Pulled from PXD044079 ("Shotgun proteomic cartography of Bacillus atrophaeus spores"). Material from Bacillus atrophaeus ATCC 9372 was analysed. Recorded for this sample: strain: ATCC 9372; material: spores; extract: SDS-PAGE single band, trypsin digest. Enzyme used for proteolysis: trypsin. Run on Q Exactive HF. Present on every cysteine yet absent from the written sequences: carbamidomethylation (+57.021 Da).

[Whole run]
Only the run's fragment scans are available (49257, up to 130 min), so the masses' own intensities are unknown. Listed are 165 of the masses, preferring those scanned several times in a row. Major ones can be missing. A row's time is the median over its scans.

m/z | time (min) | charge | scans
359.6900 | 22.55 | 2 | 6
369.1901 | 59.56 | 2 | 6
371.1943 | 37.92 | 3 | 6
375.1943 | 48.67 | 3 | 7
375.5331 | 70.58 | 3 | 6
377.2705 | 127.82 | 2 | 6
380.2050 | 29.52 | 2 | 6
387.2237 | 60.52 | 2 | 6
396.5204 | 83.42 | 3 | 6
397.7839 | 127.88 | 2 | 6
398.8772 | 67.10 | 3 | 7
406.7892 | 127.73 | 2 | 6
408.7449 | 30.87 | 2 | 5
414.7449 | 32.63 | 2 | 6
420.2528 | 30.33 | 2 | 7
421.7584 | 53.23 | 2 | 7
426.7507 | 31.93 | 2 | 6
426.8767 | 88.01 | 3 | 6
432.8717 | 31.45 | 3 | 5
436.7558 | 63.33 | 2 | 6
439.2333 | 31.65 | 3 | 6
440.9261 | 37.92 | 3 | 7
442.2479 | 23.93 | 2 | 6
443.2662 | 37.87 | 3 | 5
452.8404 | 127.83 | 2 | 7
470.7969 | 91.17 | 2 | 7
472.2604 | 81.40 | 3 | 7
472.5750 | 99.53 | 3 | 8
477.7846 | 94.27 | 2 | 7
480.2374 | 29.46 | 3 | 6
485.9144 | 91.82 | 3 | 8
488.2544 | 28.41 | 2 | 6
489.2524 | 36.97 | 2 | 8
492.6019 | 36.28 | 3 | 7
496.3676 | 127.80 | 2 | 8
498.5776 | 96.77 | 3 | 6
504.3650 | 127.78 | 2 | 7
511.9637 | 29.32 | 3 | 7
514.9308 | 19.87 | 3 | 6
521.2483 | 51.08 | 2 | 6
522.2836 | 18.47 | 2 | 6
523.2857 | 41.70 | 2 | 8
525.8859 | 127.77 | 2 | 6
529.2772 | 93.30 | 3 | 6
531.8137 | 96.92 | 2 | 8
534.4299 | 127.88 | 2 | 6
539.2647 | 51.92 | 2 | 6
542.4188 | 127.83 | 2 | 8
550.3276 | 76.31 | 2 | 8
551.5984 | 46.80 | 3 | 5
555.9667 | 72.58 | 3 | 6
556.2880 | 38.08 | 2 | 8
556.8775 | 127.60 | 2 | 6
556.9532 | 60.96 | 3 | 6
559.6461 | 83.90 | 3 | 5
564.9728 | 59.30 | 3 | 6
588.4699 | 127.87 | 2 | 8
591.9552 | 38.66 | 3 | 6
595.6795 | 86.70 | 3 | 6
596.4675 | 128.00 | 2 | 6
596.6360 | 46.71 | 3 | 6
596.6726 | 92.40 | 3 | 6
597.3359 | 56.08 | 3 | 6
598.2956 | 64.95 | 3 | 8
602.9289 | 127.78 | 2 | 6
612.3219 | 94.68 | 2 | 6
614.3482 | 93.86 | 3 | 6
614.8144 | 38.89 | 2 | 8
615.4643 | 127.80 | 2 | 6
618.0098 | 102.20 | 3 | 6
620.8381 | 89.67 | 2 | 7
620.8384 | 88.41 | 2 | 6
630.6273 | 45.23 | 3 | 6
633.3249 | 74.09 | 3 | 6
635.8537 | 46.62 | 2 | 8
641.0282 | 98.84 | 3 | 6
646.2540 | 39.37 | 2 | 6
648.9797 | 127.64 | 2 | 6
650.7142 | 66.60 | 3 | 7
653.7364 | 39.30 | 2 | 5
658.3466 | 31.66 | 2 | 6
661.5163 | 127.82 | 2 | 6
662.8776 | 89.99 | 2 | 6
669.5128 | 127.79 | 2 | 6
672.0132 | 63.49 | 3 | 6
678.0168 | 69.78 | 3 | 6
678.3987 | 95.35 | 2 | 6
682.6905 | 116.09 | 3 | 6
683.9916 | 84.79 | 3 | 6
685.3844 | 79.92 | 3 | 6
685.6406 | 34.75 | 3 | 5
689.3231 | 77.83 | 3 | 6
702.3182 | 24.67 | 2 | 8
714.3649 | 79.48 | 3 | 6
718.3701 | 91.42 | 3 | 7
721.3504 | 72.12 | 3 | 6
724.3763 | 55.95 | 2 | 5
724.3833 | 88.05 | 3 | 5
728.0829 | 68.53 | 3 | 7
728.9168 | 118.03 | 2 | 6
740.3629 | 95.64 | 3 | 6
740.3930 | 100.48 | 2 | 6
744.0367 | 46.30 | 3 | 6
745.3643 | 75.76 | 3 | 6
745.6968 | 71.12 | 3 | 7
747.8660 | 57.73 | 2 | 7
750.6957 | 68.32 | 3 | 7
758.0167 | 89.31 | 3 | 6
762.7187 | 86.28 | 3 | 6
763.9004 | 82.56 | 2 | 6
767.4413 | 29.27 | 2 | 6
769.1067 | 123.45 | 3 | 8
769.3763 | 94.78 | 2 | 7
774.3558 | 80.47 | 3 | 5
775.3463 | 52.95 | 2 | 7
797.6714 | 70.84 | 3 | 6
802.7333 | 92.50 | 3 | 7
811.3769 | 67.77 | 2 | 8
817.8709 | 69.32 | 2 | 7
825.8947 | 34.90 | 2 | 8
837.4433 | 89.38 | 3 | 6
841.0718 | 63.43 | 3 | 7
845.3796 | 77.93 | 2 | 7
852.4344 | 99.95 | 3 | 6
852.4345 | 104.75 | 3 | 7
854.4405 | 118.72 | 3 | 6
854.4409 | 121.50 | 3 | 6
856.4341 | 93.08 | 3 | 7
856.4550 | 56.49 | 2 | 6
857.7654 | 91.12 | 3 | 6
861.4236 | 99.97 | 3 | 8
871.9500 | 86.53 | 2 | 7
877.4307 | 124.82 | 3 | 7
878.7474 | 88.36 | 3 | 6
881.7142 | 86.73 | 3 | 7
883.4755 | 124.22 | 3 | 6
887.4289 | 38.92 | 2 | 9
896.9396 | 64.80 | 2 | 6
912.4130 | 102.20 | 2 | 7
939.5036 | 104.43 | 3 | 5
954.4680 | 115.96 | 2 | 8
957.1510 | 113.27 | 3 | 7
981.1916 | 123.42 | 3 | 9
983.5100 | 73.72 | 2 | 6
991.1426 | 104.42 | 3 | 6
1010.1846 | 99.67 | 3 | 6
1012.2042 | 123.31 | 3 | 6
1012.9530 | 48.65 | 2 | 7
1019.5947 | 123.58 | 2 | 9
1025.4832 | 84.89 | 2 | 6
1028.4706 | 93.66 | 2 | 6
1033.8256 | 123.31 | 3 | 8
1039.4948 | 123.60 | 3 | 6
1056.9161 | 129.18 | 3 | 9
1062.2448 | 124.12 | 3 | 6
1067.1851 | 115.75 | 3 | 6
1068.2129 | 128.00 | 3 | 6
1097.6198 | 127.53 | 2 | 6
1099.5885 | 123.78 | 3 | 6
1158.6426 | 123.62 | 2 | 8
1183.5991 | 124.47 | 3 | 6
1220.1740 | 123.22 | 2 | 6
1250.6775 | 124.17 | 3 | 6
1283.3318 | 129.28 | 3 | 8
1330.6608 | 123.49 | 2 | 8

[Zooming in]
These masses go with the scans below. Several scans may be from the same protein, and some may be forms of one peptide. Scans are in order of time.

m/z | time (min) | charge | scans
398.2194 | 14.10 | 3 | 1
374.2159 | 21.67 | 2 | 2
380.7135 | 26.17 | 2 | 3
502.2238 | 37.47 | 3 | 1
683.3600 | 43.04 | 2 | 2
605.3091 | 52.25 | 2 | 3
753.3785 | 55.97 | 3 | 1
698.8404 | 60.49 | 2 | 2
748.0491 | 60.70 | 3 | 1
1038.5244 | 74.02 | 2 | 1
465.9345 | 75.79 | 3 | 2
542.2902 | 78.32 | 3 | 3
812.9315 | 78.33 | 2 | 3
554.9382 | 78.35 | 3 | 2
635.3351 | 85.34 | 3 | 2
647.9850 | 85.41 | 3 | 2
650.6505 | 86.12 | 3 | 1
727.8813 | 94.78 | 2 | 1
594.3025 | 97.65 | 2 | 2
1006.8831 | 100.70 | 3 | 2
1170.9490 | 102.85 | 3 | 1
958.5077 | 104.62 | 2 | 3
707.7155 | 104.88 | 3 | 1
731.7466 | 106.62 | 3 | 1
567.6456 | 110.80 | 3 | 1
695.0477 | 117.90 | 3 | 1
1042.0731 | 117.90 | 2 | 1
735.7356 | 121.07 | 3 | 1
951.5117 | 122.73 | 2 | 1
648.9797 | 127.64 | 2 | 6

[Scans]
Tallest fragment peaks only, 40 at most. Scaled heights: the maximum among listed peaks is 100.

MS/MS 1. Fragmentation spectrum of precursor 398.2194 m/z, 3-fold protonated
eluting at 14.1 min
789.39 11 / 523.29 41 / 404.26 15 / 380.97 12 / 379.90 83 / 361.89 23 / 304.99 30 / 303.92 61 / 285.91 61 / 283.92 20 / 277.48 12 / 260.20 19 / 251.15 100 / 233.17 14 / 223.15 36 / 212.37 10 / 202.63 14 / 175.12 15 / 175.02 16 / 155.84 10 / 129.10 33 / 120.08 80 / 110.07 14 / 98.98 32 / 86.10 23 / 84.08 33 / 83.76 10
Putative IDs: {"FLRNEETKR": 0.90}
Identified fragments:
84.08  immonium K-NH3
86.10  immonium L/I
120.08  immonium F
175.12  y1
202.63  y3²⁺
233.17  a2
404.26  y3
523.29  y8²⁺
789.39  b6

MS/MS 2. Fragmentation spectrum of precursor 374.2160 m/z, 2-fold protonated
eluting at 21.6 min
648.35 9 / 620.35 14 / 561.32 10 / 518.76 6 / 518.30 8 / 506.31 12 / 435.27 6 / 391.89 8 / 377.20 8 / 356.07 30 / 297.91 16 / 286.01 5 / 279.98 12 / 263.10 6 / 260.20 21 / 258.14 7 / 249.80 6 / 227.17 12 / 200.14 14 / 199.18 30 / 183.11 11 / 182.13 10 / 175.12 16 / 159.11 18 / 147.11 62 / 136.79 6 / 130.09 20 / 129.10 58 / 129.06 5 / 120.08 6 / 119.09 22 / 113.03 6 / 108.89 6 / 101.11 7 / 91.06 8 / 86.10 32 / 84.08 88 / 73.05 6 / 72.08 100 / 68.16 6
Putative IDs: {"VSALTEK": 0.98}
Identified fragments:
72.08  immonium V
84.08  immonium K-NH3
86.10  immonium L/I
101.11  immonium K
129.10  y1-H2O
130.09  y1-NH3
147.11  y1
159.11  a2
258.14  b3
377.20  y3
561.32  y5
648.35  y6

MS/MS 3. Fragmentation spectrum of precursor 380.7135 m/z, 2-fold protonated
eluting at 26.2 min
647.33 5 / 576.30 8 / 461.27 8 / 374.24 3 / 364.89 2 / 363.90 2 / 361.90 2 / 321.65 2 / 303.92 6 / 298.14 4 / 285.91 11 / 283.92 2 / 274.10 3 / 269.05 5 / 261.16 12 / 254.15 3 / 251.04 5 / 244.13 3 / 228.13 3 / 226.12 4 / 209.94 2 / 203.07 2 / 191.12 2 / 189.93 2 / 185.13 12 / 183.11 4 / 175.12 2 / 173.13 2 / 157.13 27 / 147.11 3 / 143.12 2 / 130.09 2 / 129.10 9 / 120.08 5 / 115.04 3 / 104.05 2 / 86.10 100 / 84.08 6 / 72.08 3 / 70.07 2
Putative IDs: {"LADSLNK": 0.99}
Identified fragments:
84.08  immonium K-NH3
86.10  immonium L/I
129.10  y1-H2O
130.09  y1-NH3
147.11  y1
157.13  a2
185.13  b2
203.07  internal DS
228.13  internal LN
244.13  y2-NH3
261.16  y2
274.10  internal ADS
374.24  y3
461.27  y4
576.30  y5
647.33  y6

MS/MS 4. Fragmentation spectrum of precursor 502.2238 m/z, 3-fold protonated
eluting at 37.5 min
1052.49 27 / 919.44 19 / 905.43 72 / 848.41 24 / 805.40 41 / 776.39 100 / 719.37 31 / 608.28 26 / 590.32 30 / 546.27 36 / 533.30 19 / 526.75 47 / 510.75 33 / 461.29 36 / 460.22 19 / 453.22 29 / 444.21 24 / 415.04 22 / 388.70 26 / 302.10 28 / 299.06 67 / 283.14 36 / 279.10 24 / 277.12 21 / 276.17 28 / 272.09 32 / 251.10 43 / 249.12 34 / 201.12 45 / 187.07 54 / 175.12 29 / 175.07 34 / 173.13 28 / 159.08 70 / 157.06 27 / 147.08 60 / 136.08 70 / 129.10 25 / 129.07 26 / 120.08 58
Putative IDs: {"SSDYFEGEEGKTR": 0.99}
Identified fragments:
120.08  immonium F
136.08  immonium Y
147.08  a2
157.06  b2-H2O
175.07  b2
175.12  y1
249.12  internal FE-CO
251.10  internal DY-CO
272.09  b3-H2O
276.17  y2
277.12  internal FE
279.10  internal DY
388.70  y7²⁺
444.21  y8-H2O²⁺
453.22  y8²⁺
461.29  y4
526.75  y9²⁺
590.32  y5
608.28  y10²⁺
719.37  y6
776.39  y7
905.43  y8
1052.49  y9
Likely co-fragmented peptide: DADIATAEADKETR/3 at m/z 502.58, with b2 187.07, b3 302.10, y4 533.30, y7 848.41, y8 919.44

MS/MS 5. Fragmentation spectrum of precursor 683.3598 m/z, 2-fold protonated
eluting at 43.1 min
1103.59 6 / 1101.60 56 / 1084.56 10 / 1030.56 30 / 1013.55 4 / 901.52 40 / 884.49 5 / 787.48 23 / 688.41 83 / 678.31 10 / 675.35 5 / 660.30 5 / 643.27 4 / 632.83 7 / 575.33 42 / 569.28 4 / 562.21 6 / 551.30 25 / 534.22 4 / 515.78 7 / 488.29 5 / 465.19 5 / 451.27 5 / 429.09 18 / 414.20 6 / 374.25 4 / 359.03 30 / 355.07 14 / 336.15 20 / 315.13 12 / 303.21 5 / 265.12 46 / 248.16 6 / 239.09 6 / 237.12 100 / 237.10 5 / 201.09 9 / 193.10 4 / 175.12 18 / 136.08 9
Putative IDs: {"TYAENVISNAKR": 0.99}
Identified fragments:
136.08  immonium Y
175.12  y1
201.09  internal AE
237.12  a2
265.12  b2
303.21  y2
315.13  internal AEN
336.15  b3
374.25  y3
414.20  internal AENV
451.27  y8²⁺
465.19  b4
488.29  y4
515.78  y9²⁺
551.30  y10²⁺
562.21  b5-NH3
575.33  y5
632.83  y11²⁺
660.30  b6-H2O
678.31  b6
688.41  y6
787.48  y7
884.49  y8-NH3
901.52  y8
1013.55  y9-NH3
1030.56  y9
1084.56  y10-NH3
1101.60  y10

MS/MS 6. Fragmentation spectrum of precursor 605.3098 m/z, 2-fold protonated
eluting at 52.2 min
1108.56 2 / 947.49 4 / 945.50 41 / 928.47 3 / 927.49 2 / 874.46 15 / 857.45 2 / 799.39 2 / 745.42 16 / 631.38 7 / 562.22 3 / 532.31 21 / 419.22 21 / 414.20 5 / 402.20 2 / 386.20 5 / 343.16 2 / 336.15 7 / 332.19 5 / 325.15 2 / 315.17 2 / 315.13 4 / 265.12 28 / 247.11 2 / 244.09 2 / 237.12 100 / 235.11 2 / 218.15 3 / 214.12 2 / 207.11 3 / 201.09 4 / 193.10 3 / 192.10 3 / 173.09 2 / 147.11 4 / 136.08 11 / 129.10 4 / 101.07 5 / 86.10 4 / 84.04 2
Compared with scan 5, the neutral mass is about 156.10 Da lighter. Shared peaks include scan 5's b2 and b3. Shifted by that mass: scan 5's y2 to 147.11 (y1 here), y3 to 218.15 (y2 here), y4 to 332.19 (y3 here), y5 to 419.22 (y4 here), y6 to 532.31 (y5 here).
Putative IDs: {"TYAENVISNAK": 0.99}
Identified fragments:
84.04  immonium E-H2O
86.10  immonium L/I
129.10  y1-H2O
136.08  immonium Y
147.11  y1
173.09  internal AE-CO
201.09  internal AE
207.11  internal YA-CO
214.12  internal NV
218.15  y2
235.11  internal YA
237.12  a2
244.09  internal EN
247.11  b2-H2O
265.12  b2
315.13  internal AEN
315.17  y3-NH3
325.15  internal ENV-H2O
332.19  y3
336.15  b3
343.16  internal ENV
386.20  internal ISNA
402.20  y4-NH3
414.20  internal AENV
419.22  y4
532.31  y5
562.22  b5-NH3
631.38  y6
745.42  y7
874.46  y8
927.49  y9-H2O
928.47  y9-NH3
945.50  y9
1108.56  y10

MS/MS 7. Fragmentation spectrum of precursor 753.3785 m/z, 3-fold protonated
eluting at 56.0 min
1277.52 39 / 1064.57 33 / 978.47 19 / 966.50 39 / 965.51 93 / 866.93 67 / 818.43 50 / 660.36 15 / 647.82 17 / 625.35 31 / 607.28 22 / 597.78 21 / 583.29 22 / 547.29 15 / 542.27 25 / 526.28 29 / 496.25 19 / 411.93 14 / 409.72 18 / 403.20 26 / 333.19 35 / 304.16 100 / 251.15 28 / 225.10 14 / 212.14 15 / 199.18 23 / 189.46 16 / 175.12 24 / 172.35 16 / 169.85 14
Putative IDs: {"M(ox)KHLPAQDEQVFSAIKDER": 0.90}
Identified fragments:
175.12  y1
212.14  b2-CH4SO
251.15  internal HL
304.16  y2
403.20  b7-NH3²⁺
409.72  y7²⁺
526.28  b4
547.29  y4
597.78  b10²⁺
660.36  y5
818.43  y7
866.93  y15²⁺
965.51  y8
1064.57  y9

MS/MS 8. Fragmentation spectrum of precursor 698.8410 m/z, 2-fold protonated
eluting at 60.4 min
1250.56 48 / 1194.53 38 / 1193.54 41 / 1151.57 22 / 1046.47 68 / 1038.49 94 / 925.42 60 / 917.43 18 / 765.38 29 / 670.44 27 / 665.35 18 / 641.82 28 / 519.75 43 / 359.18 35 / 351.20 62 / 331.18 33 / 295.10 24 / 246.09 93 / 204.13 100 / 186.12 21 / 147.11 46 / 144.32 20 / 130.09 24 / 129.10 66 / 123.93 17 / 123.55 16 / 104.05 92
Putative IDs: {"GGMILCREEFGK": 0.99}
Identified fragments:
104.05  immonium M
129.10  y1-H2O
130.09  y1-NH3
147.11  y1
186.12  y2-H2O
204.13  y2
246.09  b3
331.18  a4
351.20  y3
359.18  b4
519.75  y8²⁺
641.82  y10²⁺
765.38  y6
917.43  b8
925.42  y7
1038.49  y8
1046.47  b9
1151.57  y9
1193.54  b10
1250.56  b11

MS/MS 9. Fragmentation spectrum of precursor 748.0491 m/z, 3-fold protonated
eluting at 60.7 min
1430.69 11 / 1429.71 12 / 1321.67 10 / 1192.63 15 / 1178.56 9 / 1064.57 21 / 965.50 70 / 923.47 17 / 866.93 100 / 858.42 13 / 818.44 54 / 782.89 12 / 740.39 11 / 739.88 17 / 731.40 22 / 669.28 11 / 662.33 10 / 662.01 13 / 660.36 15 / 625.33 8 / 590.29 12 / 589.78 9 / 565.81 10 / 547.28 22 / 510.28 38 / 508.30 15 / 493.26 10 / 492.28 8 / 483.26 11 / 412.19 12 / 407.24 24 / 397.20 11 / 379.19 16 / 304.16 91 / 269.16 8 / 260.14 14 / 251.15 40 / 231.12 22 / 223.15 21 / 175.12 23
Compared with scan 7, this peptide measures about 15.99 Da lighter. The peaks in common include scan 7's y1, y2, y4, y5, y7, y8, y9 and y15²⁺. Moved by the same mass, divided by the ion's charge: that scan's b4 to 510.28, b10²⁺ to 589.78.
Putative IDs: {"MKHLPAQDEQVFSAIKDER": 0.99}
Identified fragments:
175.12  y1
223.15  internal HL-CO
251.15  internal HL
260.14  b2
304.16  y2
379.19  b3-H2O
397.20  b3
412.19  internal PAQD
483.26  y8²⁺
492.28  b4-H2O
493.26  b4-NH3
510.28  b4
547.28  y4
589.78  b10²⁺
590.29  b10²⁺+i
660.36  y5
731.40  y6
782.89  y13²⁺
818.44  y7
858.42  y15-NH3²⁺
866.93  y15²⁺
923.47  y16²⁺
965.50  y8
1064.57  y9
1178.56  b10
1192.63  y10
1321.67  y11

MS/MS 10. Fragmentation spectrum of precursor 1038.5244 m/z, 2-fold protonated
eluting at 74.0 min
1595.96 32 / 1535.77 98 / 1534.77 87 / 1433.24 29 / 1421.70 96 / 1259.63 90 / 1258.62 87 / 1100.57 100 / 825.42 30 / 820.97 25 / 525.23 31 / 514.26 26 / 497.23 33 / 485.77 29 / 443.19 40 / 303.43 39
Putative IDs: {"AAENGVLYGTPTAHEVTFAK": 0.90}
Identified fragments:
443.19  b5
525.23  b6-NH3
1100.57  y10
1258.62  y12
1259.63  y12+i
1421.70  y13
1534.77  y14
1535.77  y14+i

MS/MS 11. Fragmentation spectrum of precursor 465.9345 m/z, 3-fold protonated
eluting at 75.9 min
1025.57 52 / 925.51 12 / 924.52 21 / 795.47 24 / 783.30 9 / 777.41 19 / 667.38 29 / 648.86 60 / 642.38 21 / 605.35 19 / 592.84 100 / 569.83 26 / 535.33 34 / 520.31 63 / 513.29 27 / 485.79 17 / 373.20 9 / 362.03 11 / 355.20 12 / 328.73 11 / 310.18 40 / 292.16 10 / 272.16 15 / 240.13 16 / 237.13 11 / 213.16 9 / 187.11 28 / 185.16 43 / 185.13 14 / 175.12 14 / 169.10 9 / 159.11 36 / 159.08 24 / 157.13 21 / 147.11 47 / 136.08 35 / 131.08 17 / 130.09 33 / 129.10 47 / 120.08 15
Putative IDs: {"VSALTEKFPLYK": 0.99}
Identified fragments:
120.08  immonium F
129.10  y1-H2O
130.09  y1-NH3
131.08  internal SA-CO
136.08  immonium Y
147.11  y1
157.13  internal AL-CO
159.08  internal SA
159.11  a2
169.10  b2-H2O
185.13  internal AL
187.11  b2
240.13  b3-H2O
272.16  internal SAL
292.16  y2-H2O
310.18  y2
513.29  y8²⁺
520.31  y4
569.83  y9²⁺
605.35  y10²⁺
648.86  y11²⁺
667.38  y5
795.47  y6
924.52  y7
1025.57  y8

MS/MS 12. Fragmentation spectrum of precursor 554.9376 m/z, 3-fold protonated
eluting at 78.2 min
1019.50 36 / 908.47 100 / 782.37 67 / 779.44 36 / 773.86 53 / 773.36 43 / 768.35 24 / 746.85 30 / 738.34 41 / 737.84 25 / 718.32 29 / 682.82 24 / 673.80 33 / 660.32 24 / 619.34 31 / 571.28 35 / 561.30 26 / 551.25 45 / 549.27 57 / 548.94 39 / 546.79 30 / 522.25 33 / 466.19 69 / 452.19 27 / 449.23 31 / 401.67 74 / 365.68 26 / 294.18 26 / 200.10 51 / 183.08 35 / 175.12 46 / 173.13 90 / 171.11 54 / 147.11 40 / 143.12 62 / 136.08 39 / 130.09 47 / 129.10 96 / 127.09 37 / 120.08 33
Putative IDs: {"VAEHVLDEIGITSNK + a calcium ion in place of two protons (+37.947 Da) (site open)": 0.90}
Identified fragments:
129.10  y1-H2O
130.09  y1-NH3
143.12  a2
147.11  y1
171.11  b2
401.67  b7²⁺
449.23  y4
466.19  b8²⁺
548.94  parent-H2O³⁺
549.27  parent-H2O³⁺+i
551.25  b10²⁺
619.34  y6
746.85  y13²⁺
773.36  y14-H2O²⁺
773.86  y14-H2O²⁺+i
782.37  y14²⁺

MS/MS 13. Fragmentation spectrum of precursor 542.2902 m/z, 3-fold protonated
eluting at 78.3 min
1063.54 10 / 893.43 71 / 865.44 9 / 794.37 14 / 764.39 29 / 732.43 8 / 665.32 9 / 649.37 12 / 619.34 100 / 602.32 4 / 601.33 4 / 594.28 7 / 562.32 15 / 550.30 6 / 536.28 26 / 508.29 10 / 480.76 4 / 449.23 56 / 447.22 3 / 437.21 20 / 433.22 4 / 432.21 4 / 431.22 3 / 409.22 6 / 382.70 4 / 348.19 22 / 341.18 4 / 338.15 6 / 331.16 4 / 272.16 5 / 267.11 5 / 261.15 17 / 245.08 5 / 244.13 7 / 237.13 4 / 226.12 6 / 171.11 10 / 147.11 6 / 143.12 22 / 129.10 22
Compared with scan 12, the neutral mass is about 37.94 Da lighter. Recurring here: that scan's b2, y1, y4 and y6. Shifted by that mass, divided by the ion's charge: that scan's b7²⁺ to 382.70, b8²⁺ to 447.22.
Putative IDs: {"VAEHVLDEIGITSNK": 0.99}
Identified fragments:
129.10  y1-H2O
143.12  a2
147.11  y1
171.11  b2
237.13  internal HV
244.13  y2-NH3
245.08  internal DE
261.15  y2
267.11  internal EH
272.16  a3
331.16  y3-NH3
338.15  internal AEH
348.19  y3
382.70  b7²⁺
409.22  a4
431.22  y4-H2O
432.21  y4-NH3
437.21  b4
447.22  b8²⁺
449.23  y4
508.29  a5
536.28  b5
562.32  y5
601.33  y6-H2O
602.32  y6-NH3
619.34  y6
649.37  b6
732.43  y7
764.39  b7
865.44  a8
893.43  b8
1063.54  b10

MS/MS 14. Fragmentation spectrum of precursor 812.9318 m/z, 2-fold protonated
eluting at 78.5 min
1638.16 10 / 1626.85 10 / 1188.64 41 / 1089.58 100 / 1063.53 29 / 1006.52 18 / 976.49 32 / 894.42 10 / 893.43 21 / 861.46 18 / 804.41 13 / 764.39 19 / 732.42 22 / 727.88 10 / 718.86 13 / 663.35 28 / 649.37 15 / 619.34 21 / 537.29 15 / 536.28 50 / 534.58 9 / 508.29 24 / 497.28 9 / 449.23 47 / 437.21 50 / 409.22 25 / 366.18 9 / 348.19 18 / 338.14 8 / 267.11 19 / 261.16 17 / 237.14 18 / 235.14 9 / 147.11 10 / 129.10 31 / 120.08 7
Same neutral mass as scan 13, in a different charge state and at about the same time. The peaks in common include that scan's b8, b10, y1, y2, y3, y4, y6 and y7.
Putative IDs: {"VAEHVLDEIGITSNK": 0.99}
Identified fragments:
129.10  y1-H2O
147.11  y1
261.16  y2
267.11  internal EH
338.14  internal AEH
348.19  y3
409.22  a4
437.21  b4
449.23  y4
508.29  a5
536.28  b5
619.34  y6
649.37  b6
663.35  y12²⁺
718.86  y13-H2O²⁺
727.88  y13²⁺
732.42  y7
764.39  b7
804.41  parent-NH3²⁺
861.46  y8
893.43  b8
976.49  y9
1006.52  b9
1063.53  b10
1089.58  y10
1188.64  y11

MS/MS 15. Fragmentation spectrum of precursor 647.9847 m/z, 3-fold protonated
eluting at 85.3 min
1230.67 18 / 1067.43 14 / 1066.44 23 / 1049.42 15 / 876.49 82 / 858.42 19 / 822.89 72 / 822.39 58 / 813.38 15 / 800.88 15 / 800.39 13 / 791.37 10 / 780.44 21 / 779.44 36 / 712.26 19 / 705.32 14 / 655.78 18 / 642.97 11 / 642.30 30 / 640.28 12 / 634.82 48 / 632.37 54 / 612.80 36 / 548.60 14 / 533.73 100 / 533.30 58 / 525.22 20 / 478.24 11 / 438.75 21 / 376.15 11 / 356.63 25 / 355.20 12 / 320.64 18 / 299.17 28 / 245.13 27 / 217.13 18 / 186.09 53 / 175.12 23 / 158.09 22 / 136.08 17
Putative IDs: {"NAIPYDPEKPFVTSGIR + a calcium ion in place of two protons (+37.947 Da) (site open)": 0.90}
Identified fragments:
136.08  immonium Y
158.09  a2
175.12  y1
186.09  b2
217.13  internal PF-CO
245.13  internal PF
299.17  b3
355.20  internal PEK
438.75  y8²⁺
525.22  b9-NH3²⁺
533.30  y5
533.73  b9²⁺
548.60  y14³⁺
632.37  y6
642.30  parent-NH3³⁺
655.78  b11²⁺
705.32  b12²⁺
712.26  b6
779.44  y7
813.38  y14-H2O²⁺
822.39  y14²⁺
822.89  y14²⁺+i
876.49  y8
1049.42  b9-NH3
1066.44  b9
1230.67  y11

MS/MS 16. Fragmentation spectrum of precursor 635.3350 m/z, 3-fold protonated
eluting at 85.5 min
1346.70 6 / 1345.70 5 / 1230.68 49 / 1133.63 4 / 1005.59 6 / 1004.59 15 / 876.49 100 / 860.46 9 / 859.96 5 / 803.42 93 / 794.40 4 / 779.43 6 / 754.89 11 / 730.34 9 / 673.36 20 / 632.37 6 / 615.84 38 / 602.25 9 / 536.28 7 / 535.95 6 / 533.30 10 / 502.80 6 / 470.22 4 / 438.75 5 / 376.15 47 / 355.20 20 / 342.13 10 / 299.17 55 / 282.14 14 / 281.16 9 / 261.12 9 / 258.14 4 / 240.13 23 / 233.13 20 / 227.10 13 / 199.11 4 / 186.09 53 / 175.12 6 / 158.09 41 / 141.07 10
Compared with scan 15, the neutral mass is about 37.95 Da lighter. Recurring here: scan 15's b3, y1, y5, y6, y7, y8, y8²⁺ and y11. Moved by the same mass, divided by the ion's charge: that scan's y14²⁺ to 803.42, y14³⁺ to 535.95.
Putative IDs: {"NAIPYDPEKPFVTSGIR": 0.99}
Identified fragments:
158.09  a2
175.12  y1
186.09  b2
199.11  internal PE-CO
227.10  internal PE
233.13  internal PY-CO
240.13  internal EK-H2O
258.14  internal EK
261.12  internal PY
281.16  b3-H2O
282.14  b3-NH3
299.17  b3
342.13  internal DPE
355.20  internal PEK
376.15  internal PYD
438.75  y8²⁺
470.22  internal DPEK
502.80  y9²⁺
533.30  y5
535.95  y14³⁺
536.28  y14³⁺+i
602.25  internal PYDPE
615.84  y11²⁺
632.37  y6
673.36  y12²⁺
730.34  internal PYDPEK
754.89  y13²⁺
779.43  y7
794.40  y14-H2O²⁺
803.42  y14²⁺
859.96  y15²⁺
860.46  y15²⁺+i
876.49  y8
1004.59  y9
1133.63  y10
1230.68  y11
1345.70  y12
1346.70  y12+i

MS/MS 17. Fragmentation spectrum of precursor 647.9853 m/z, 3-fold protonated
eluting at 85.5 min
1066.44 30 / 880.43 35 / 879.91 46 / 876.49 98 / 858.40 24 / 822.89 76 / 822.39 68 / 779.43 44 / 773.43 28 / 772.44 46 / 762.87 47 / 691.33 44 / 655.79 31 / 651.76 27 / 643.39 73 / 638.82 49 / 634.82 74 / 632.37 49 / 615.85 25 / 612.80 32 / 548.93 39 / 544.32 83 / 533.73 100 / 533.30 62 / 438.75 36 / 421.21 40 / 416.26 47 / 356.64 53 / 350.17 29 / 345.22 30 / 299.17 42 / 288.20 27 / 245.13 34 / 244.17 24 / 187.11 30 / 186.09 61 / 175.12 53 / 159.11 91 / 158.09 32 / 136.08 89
The same precursor as scan 15 and at about the same time. Shared peaks include scan 15's b11²⁺, y1, y5, y6, y7, y8, y8²⁺ and y14²⁺.
Putative IDs: {"NAIPYDPEKPFVTSGIR, carrying a calcium ion in place of two protons (+37.947 Da) at an undetermined site": 0.90}
Identified fragments:
136.08  immonium Y
158.09  a2
175.12  y1
186.09  b2
245.13  internal PF
288.20  y2
299.17  b3
345.22  y3
438.75  y8²⁺
533.30  y5
533.73  b9²⁺
615.85  y11²⁺
632.37  y6
655.79  b11²⁺
779.43  y7
822.39  y14²⁺
822.89  y14²⁺+i
876.49  y8
1066.44  b9

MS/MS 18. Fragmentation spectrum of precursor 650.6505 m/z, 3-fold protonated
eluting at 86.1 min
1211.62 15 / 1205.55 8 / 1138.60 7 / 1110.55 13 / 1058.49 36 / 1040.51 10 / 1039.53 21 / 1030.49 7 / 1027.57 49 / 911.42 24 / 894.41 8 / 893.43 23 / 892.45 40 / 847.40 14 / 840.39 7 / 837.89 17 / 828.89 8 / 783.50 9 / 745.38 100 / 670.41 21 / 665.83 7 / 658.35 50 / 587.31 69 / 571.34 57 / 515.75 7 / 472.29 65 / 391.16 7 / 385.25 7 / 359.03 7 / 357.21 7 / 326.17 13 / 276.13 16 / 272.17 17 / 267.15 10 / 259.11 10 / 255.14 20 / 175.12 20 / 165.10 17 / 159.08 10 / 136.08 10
Putative IDs: {"SGLETNHTAFFSADSLPR": 0.99}
Identified fragments:
159.08  internal SA
175.12  y1
255.14  y2-NH3
272.17  y2
385.25  y3
472.29  y4
587.31  y5
658.35  y6
665.83  y12-H2O²⁺
745.38  y7
837.89  y15-H2O²⁺
840.39  b8
892.45  y8
911.42  b9
1030.49  a10
1039.53  y9
1058.49  b10
1110.55  y10
1205.55  b11
1211.62  y11

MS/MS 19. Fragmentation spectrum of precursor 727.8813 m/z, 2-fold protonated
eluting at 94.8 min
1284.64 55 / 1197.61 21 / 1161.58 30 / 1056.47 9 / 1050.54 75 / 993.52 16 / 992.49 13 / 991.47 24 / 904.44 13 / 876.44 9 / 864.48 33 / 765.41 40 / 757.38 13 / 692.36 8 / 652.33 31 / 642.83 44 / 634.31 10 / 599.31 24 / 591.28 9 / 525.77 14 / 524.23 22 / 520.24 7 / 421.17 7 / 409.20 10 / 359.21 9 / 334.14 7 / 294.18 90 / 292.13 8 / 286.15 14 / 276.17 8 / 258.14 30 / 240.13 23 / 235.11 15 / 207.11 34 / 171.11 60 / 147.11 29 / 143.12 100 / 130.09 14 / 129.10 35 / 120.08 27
Putative IDs: {"AVSFGEVLKDDFK": 0.99}
Identified fragments:
120.08  immonium F
129.10  y1-H2O
130.09  y1-NH3
143.12  a2
147.11  y1
171.11  b2
207.11  internal SF-CO
235.11  internal SF
240.13  b3-H2O
258.14  b3
276.17  y2-H2O
292.13  internal SFG
294.18  y2
334.14  internal FGE
409.20  y3
421.17  internal SFGE
524.23  y4
525.77  y9²⁺
591.28  b6
599.31  y10²⁺
634.31  y5-H2O
642.83  y11²⁺
652.33  y5
692.36  y12²⁺
765.41  y6
864.48  y7
993.52  y8
1050.54  y9
1161.58  b11
1197.61  y10
1284.64  y11

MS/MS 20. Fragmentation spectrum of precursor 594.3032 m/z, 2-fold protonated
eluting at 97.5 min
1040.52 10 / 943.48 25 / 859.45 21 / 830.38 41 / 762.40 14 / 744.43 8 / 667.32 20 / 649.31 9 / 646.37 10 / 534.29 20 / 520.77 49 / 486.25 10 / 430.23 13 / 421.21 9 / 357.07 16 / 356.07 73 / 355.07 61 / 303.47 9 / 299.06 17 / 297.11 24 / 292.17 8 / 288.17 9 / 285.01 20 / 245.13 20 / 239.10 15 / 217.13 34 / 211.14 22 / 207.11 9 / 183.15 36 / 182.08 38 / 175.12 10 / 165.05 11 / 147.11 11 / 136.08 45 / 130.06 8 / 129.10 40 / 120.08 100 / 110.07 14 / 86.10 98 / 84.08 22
Putative IDs: {"FPLYKELDY": 0.99}
Identified fragments:
84.08  immonium K-NH3
86.10  immonium L/I
120.08  immonium F
136.08  immonium Y
182.08  y1
183.15  internal PL-CO
211.14  internal PL
217.13  a2
245.13  b2
292.17  internal YK
297.11  y2
421.21  internal YKE
486.25  internal KELD
520.77  y8²⁺
534.29  internal LYKE
649.31  y5-H2O
667.32  y5
744.43  internal PLYKEL
830.38  y6
943.48  y7
1040.52  y8

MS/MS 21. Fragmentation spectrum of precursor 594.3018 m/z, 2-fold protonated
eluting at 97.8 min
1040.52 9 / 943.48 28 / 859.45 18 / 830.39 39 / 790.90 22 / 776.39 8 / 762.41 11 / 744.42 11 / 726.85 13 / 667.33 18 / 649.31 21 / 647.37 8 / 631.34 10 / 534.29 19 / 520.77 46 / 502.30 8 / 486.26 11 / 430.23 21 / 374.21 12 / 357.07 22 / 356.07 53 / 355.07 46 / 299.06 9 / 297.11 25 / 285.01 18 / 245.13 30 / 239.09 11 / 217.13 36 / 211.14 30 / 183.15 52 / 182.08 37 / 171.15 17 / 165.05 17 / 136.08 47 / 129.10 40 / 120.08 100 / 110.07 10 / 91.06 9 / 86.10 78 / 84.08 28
The same precursor as scan 20 and at about the same time. Recurring here: scan 20's b2, y1, y2, y5, y6, y7, y8 and y8²⁺.
Putative IDs: {"FPLYKELDY": 0.99}
Identified fragments:
84.08  immonium K-NH3
86.10  immonium L/I
120.08  immonium F
136.08  immonium Y
182.08  y1
183.15  internal PL-CO
211.14  internal PL
217.13  a2
245.13  b2
297.11  y2
374.21  internal PLY
486.26  internal KELD
502.30  internal PLYK
520.77  y8²⁺
534.29  internal LYKE
631.34  internal PLYKE
649.31  y5-H2O
667.33  y5
830.39  y6
943.48  y7
1040.52  y8

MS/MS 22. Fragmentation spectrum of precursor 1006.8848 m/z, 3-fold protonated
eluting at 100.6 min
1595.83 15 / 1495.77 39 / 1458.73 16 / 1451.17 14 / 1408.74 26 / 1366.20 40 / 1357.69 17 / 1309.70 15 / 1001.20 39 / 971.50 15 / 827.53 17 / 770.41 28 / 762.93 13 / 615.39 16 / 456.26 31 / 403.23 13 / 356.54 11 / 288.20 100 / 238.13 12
Putative IDs: {"RLADSLNKEGVQLVSGGTDNHLVLVDLR": 0.90}
Identified fragments:
288.20  y2
403.23  y3
456.26  b4
615.39  y5
770.41  b7
827.53  y7
1001.20  parent-NH3³⁺
1357.69  b26-NH3²⁺
1366.20  b26²⁺
1408.74  y13
1495.77  y14

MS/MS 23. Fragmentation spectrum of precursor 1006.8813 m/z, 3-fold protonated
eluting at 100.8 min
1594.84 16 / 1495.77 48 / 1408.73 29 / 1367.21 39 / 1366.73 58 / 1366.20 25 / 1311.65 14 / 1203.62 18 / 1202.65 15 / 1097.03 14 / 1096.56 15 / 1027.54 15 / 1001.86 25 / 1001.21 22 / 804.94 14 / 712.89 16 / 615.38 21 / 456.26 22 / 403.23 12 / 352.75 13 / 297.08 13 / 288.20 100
The same precursor as scan 22 and at about the same time. The peaks in common include scan 22's b4, b26²⁺, y2, y3, y5, y13 and y14.
Putative IDs: {"RLADSLNKEGVQLVSGGTDNHLVLVDLR": 0.90}
Identified fragments:
288.20  y2
403.23  y3
456.26  b4
615.38  y5
712.89  b13²⁺
1001.21  parent-NH3³⁺
1027.54  b9
1096.56  b21²⁺
1202.65  b23²⁺
1366.20  b26²⁺
1366.73  y26-NH3²⁺
1408.73  y13
1495.77  y14
1594.84  y15

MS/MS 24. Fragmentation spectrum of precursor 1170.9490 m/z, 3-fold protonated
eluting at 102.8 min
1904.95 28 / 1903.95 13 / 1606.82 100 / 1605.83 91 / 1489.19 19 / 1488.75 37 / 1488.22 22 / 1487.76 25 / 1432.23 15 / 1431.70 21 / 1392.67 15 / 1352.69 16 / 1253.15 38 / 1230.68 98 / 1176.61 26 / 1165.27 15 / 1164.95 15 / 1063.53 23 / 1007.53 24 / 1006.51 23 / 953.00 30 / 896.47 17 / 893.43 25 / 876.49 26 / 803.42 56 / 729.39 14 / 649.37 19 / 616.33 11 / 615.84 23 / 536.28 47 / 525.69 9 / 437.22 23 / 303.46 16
Putative IDs: {"VAEHVLDEIGITSNKNAIPYDPEKPFVTSGIR as its M+1 isotope": 0.90}
Identified fragments:
437.22  b4
536.28  b5
615.84  y11²⁺
649.37  b6
803.42  y14²⁺
876.49  y8
893.43  b8
896.47  b17²⁺
953.00  b18²⁺
1006.51  b9
1007.53  y18-H2O²⁺
1063.53  b10
1164.95  parent-NH3³⁺
1176.61  b11
1230.68  y11
1487.76  y27²⁺
1605.83  y14
1606.82  b15
1903.95  y17
1904.95  y17+i

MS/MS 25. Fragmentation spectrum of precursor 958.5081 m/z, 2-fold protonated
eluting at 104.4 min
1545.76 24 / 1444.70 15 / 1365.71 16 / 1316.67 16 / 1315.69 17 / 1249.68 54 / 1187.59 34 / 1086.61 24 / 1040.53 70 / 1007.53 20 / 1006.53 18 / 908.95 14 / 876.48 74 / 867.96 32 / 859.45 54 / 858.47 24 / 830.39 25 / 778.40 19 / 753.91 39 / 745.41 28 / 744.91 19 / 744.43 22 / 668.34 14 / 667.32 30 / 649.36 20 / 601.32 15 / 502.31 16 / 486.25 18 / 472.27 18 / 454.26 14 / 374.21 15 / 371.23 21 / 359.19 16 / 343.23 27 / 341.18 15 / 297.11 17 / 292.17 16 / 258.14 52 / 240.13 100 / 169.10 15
Compared with scan 11, this peptide measures about 520.22 Da heavier. Moved by the same mass: scan 11's y1 to 667.32 (y5 here), y2 to 830.39 (y6 here), y4 to 1040.53 (y8 here), y5 to 1187.59 (y9 here), y6 to 1315.69 (y10 here).
Putative IDs: {"VSALTEKFPLYKELDY": 0.99}
Identified fragments:
169.10  b2-H2O
240.13  b3-H2O
258.14  b3
297.11  y2
341.18  internal TEK-H2O
343.23  a4
359.19  internal TEK
371.23  b4
374.21  internal PLY
454.26  b5-H2O
472.27  b5
486.25  internal KELD
601.32  b6
667.32  y5
744.43  internal PLYKEL
744.91  b13-H2O²⁺
745.41  b13-H2O²⁺+i
753.91  b13²⁺
830.39  y6
858.47  b8-H2O
859.45  b8-NH3
867.96  b15²⁺
876.48  b8
1040.53  y8
1086.61  b10
1187.59  y9
1249.68  b11
1315.69  y10
1545.76  y12

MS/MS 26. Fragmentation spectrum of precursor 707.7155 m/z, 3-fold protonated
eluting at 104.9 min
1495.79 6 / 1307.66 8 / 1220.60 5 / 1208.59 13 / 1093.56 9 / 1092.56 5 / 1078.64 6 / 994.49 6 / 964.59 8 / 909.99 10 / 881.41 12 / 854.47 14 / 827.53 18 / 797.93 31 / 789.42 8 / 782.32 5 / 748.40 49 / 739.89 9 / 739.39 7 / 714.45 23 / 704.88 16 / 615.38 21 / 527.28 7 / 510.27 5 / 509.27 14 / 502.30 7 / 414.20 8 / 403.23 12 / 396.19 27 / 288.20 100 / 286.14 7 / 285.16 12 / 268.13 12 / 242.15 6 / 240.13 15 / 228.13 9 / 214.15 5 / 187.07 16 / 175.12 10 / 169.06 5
Against scan 23, this peptide measures about 897.50 Da lighter. Recurring here: scan 23's y2, y3, y5 and y14.
Putative IDs: {"EGVQLVSGGTDNHLVLVDLR": 0.99}
Identified fragments:
169.06  b2-H2O
175.12  y1
187.07  b2
214.15  internal QL-CO
228.13  internal VQ
242.15  internal QL
268.13  b3-H2O
285.16  internal GVQ
286.14  b3
288.20  y2
396.19  b4-H2O
403.23  y3
414.20  b4
502.30  y4
509.27  b5-H2O
527.28  b5
615.38  y5
704.88  y13²⁺
714.45  y6
739.39  y14-H2O²⁺
739.89  y14-NH3²⁺
748.40  y14²⁺
789.42  y15-NH3²⁺
797.93  y15²⁺
827.53  y7
854.47  y16²⁺
909.99  y17-NH3²⁺
964.59  y8
1078.64  y9
1495.79  y14

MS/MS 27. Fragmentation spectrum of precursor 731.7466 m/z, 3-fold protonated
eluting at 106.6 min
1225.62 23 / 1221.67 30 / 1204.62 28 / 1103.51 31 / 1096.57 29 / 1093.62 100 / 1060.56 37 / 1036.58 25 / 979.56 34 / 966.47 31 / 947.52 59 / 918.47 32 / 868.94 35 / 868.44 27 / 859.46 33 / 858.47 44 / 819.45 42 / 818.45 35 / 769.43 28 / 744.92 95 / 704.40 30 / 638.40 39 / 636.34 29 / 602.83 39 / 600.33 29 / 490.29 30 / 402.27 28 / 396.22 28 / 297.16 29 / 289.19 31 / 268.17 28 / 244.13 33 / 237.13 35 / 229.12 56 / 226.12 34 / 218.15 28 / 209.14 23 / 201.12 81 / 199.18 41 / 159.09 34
Putative IDs: {"IDKSIFPGIQGGPLMHVIAAK as its M+1 isotope": 0.99}
Identified fragments:
201.12  a2
209.14  internal HV-CO
218.15  y2
229.12  b2
237.13  internal HV
244.13  internal DK
268.17  internal PGI
289.19  y3
396.22  internal PGIQ
402.27  y4
490.29  y9²⁺
602.83  y12-NH3²⁺
638.40  y6
704.40  b6
744.92  y15²⁺
769.43  y7
818.45  y16²⁺
858.47  b8
1036.58  y10
1093.62  y11
1221.67  y12

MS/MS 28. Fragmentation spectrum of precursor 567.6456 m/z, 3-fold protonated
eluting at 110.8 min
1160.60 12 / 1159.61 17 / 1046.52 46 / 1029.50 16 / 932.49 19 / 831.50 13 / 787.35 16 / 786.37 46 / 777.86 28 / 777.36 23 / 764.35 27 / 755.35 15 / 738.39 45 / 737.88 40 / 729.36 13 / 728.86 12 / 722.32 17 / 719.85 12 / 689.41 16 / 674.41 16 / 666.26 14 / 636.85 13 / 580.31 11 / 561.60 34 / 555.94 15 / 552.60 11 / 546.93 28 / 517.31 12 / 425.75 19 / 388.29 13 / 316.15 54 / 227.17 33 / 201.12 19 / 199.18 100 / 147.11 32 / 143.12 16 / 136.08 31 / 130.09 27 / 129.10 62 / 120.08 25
Putative IDs: {"LLSDLLNNEWDKLK": 0.99}
Identified fragments:
129.10  y1-H2O
130.09  y1-NH3
147.11  y1
199.18  a2
201.12  internal LS
227.17  b2
316.15  internal LSD
388.29  y3
580.31  y9²⁺
636.85  y10²⁺
729.36  y12-NH3²⁺
737.88  y12²⁺
738.39  y12²⁺+i
932.49  y7
1029.50  y8-NH3
1046.52  y8
1159.61  y9

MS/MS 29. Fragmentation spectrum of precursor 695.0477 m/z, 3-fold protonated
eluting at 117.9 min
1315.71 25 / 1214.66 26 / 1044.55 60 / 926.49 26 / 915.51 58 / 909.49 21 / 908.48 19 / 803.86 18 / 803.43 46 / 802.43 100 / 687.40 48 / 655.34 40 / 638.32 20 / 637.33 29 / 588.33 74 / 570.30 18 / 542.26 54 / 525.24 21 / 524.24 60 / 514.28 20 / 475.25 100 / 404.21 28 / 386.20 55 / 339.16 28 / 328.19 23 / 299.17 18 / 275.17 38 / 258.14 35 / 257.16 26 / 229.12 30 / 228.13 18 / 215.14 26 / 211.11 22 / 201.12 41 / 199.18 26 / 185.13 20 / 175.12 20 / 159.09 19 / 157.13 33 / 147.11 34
Putative IDs: {"EVQNAILTGIELDVLAEQK": 0.99}
Identified fragments:
147.11  y1
157.13  internal AI-CO
185.13  internal AI
201.12  a2
211.11  b2-H2O
215.14  internal LT
228.13  internal VQ
229.12  b2
257.16  y2-H2O
258.14  y2-NH3
275.17  y2
299.17  internal NAI
328.19  internal LDV
339.16  b3-H2O
386.20  y3-H2O
404.21  y3
475.25  y4
524.24  b5-H2O
542.26  b5
588.33  y5
637.33  b6-H2O
638.32  b6-NH3
655.34  b6
687.40  y6
802.43  y7
908.48  b9-H2O
915.51  y8
926.49  b9
1044.55  y9
1214.66  y11
1315.71  y12

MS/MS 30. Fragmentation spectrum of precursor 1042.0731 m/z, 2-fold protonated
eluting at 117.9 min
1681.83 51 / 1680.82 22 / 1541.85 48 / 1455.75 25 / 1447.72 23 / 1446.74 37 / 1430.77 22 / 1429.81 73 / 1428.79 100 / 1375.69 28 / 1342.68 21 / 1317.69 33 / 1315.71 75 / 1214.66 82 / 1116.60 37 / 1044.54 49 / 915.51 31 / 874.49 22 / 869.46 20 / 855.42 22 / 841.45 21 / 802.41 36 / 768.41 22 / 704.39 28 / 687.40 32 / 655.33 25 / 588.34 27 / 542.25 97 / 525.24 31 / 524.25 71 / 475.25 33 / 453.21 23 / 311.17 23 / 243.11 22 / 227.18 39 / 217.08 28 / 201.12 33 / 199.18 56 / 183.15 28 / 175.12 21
The same neutral mass as scan 29, at another charge and at about the same time. The peaks in common include scan 29's b6, y4, y5, y6, y8, y9, y11 and y12.
Putative IDs: {"EVQNAILTGIELDVLAEQK": 0.99}
Identified fragments:
199.18  internal IL-CO
201.12  a2
227.18  internal IL
243.11  internal QN
453.21  b4-H2O
475.25  y4
524.25  b5-H2O
525.24  b5-NH3
542.25  b5
588.34  y5
655.33  b6
687.40  y6
768.41  b7
802.41  y7
869.46  b8
915.51  y8
1044.54  y9
1214.66  y11
1315.71  y12
1428.79  y13
1541.85  y14

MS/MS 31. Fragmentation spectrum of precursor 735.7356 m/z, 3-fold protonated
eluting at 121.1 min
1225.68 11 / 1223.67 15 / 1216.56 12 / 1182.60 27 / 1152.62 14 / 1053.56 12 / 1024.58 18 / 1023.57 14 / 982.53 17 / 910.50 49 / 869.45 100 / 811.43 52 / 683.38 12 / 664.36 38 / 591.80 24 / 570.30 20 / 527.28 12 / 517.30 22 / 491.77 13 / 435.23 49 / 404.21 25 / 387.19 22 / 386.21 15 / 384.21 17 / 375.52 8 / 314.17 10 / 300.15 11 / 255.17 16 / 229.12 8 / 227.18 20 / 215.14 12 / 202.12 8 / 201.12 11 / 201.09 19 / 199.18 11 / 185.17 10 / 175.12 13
Putative IDs: {"QRGVEIADIAELVFFLQEK": 0.99}
Identified fragments:
201.09  internal AE
201.12  internal VE-CO
229.12  internal VE
300.15  internal IAD
314.17  internal EIA
386.21  y3-H2O
387.19  y3-NH3
404.21  y3
435.23  b8²⁺
491.77  b9²⁺
517.30  y4
527.28  b10²⁺
570.30  b5
591.80  b11²⁺
664.36  y5
683.38  b6
811.43  y6
869.45  b8
910.50  y7
982.53  b9
1023.57  y8
1024.58  y8+i
1053.56  b10
1152.62  y9
1182.60  b11
1223.67  y10

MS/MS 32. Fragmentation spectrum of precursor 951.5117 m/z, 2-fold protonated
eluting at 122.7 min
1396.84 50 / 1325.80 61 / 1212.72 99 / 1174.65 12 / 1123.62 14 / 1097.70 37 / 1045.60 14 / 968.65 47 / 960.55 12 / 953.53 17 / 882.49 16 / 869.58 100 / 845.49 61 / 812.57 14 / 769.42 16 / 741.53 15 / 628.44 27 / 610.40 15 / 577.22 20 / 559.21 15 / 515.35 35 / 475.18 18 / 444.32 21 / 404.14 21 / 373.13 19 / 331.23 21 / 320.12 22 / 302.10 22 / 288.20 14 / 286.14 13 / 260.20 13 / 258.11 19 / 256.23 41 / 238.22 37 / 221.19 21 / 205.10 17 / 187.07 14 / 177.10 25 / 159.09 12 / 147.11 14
Putative IDs: {"GFDGEALDEVGAIIALALK": 0.99}
Identified fragments:
147.11  y1
177.10  a2
187.07  internal GE
205.10  b2
258.11  internal GEA
260.20  y2
286.14  internal EVG
302.10  internal DGE
320.12  b3
331.23  y3
373.13  internal DGEA
444.32  y4
515.35  y5
559.21  b6-H2O
577.22  b6
628.44  y6
741.53  y7
869.58  y9
968.65  y10
1097.70  y11
1212.72  y12
1325.80  y13
1396.84  y14

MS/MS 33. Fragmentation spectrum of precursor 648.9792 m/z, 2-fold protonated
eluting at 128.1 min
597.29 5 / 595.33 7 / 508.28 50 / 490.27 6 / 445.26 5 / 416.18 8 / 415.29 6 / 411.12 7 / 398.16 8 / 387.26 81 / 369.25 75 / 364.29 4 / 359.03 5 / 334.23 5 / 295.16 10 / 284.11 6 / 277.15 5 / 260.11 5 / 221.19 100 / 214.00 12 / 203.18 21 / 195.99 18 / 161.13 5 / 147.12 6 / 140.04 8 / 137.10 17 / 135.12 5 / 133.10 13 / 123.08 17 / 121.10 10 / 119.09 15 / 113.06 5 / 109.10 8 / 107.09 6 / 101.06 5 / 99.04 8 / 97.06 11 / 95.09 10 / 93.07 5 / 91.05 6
Putative IDs: unknown

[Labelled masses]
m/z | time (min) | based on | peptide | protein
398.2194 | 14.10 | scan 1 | FLRNEETKR | DUF445 family protein (A0ABM5LUG1)
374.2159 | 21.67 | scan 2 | VSALTEK | glyA
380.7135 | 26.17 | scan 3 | LADSLNK | glyA
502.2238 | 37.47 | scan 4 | SSDYFEGEEGKTR | DUF445 family protein (A0ABM5LUG1)
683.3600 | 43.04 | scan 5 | TYAENVISNAKR | glyA
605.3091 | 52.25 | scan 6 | TYAENVISNAK | glyA
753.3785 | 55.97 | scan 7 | M(ox)KHLPAQDEQVFSAIKDER | glyA
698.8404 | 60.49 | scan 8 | GGMILCREEFGK | glyA
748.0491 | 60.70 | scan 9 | MKHLPAQDEQVFSAIKDER | glyA
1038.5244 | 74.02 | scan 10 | AAENGVLYGTPTAHEVTFAK | hemL
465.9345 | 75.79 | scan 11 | VSALTEKFPLYK | glyA
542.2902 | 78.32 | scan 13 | VAEHVLDEIGITSNK | glyA
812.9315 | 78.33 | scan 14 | VAEHVLDEIGITSNK | glyA
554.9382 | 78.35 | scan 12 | VAEHVLDEIGITSNK + a calcium ion in place of two protons (+37.947 Da) (site open) | glyA
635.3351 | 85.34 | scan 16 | NAIPYDPEKPFVTSGIR | glyA
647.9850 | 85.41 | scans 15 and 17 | NAIPYDPEKPFVTSGIR, carrying a calcium ion in place of two protons (+37.947 Da) at an undetermined site | glyA
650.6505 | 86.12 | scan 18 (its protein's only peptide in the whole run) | SGLETNHTAFFSADSLPR | ADP-ribose pyrophosphatase (A0ABN3ZA08) (rests on one peptide)
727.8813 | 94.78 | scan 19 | AVSFGEVLKDDFK | glyA
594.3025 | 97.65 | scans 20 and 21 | FPLYKELDY | glyA
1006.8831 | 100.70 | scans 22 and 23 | RLADSLNKEGVQLVSGGTDNHLVLVDLR | glyA
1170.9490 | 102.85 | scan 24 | VAEHVLDEIGITSNKNAIPYDPEKPFVTSGIR as its M+1 isotope | glyA
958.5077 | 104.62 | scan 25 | VSALTEKFPLYKELDY | glyA
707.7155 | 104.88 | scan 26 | EGVQLVSGGTDNHLVLVDLR | glyA
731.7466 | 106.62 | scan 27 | IDKSIFPGIQGGPLMHVIAAK as its M+1 isotope | glyA
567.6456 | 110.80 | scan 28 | LLSDLLNNEWDKLK | DUF445 family protein (A0ABM5LUG1)
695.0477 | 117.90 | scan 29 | EVQNAILTGIELDVLAEQK | Phosphatidylglycerophosphatase A (A0ABM5M109)
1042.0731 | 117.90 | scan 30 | EVQNAILTGIELDVLAEQK | Phosphatidylglycerophosphatase A (A0ABM5M109)
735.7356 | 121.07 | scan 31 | QRGVEIADIAELVFFLQEK | Phosphatidylglycerophosphatase A (A0ABM5M109)
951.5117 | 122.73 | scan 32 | GFDGEALDEVGAIIALALK | glyA
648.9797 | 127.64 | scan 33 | no label | -

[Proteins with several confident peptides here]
- Scans 1, 4 and 28: 3 peptides of DUF445 family protein (BATR1942_02515, A0ABM5LUG1). These scans cover residues 173-185 and 224-246 of its 377 residues.
- Scans 2, 3, 5, 6, 7, 8, 9, 11, 12, 13, 14, 15, 16, 17, 19, 20, 21, 22, 23, 24, 25, 26, 27 and 32: 17 peptides of Serine hydroxymethyltransferase (glyA, A0ABM5M243). These scans cover residues 1-19, 233-244, 246-318, 326-357, 367-385 and 400-415 of its 415 residues.
- Scans 29, 30 and 31: 2 peptides of Phosphatidylglycerophosphatase A (BATR1942_13965, A0ABM5M109). These scans cover residues 20-38 and 60-78 of its 166 residues.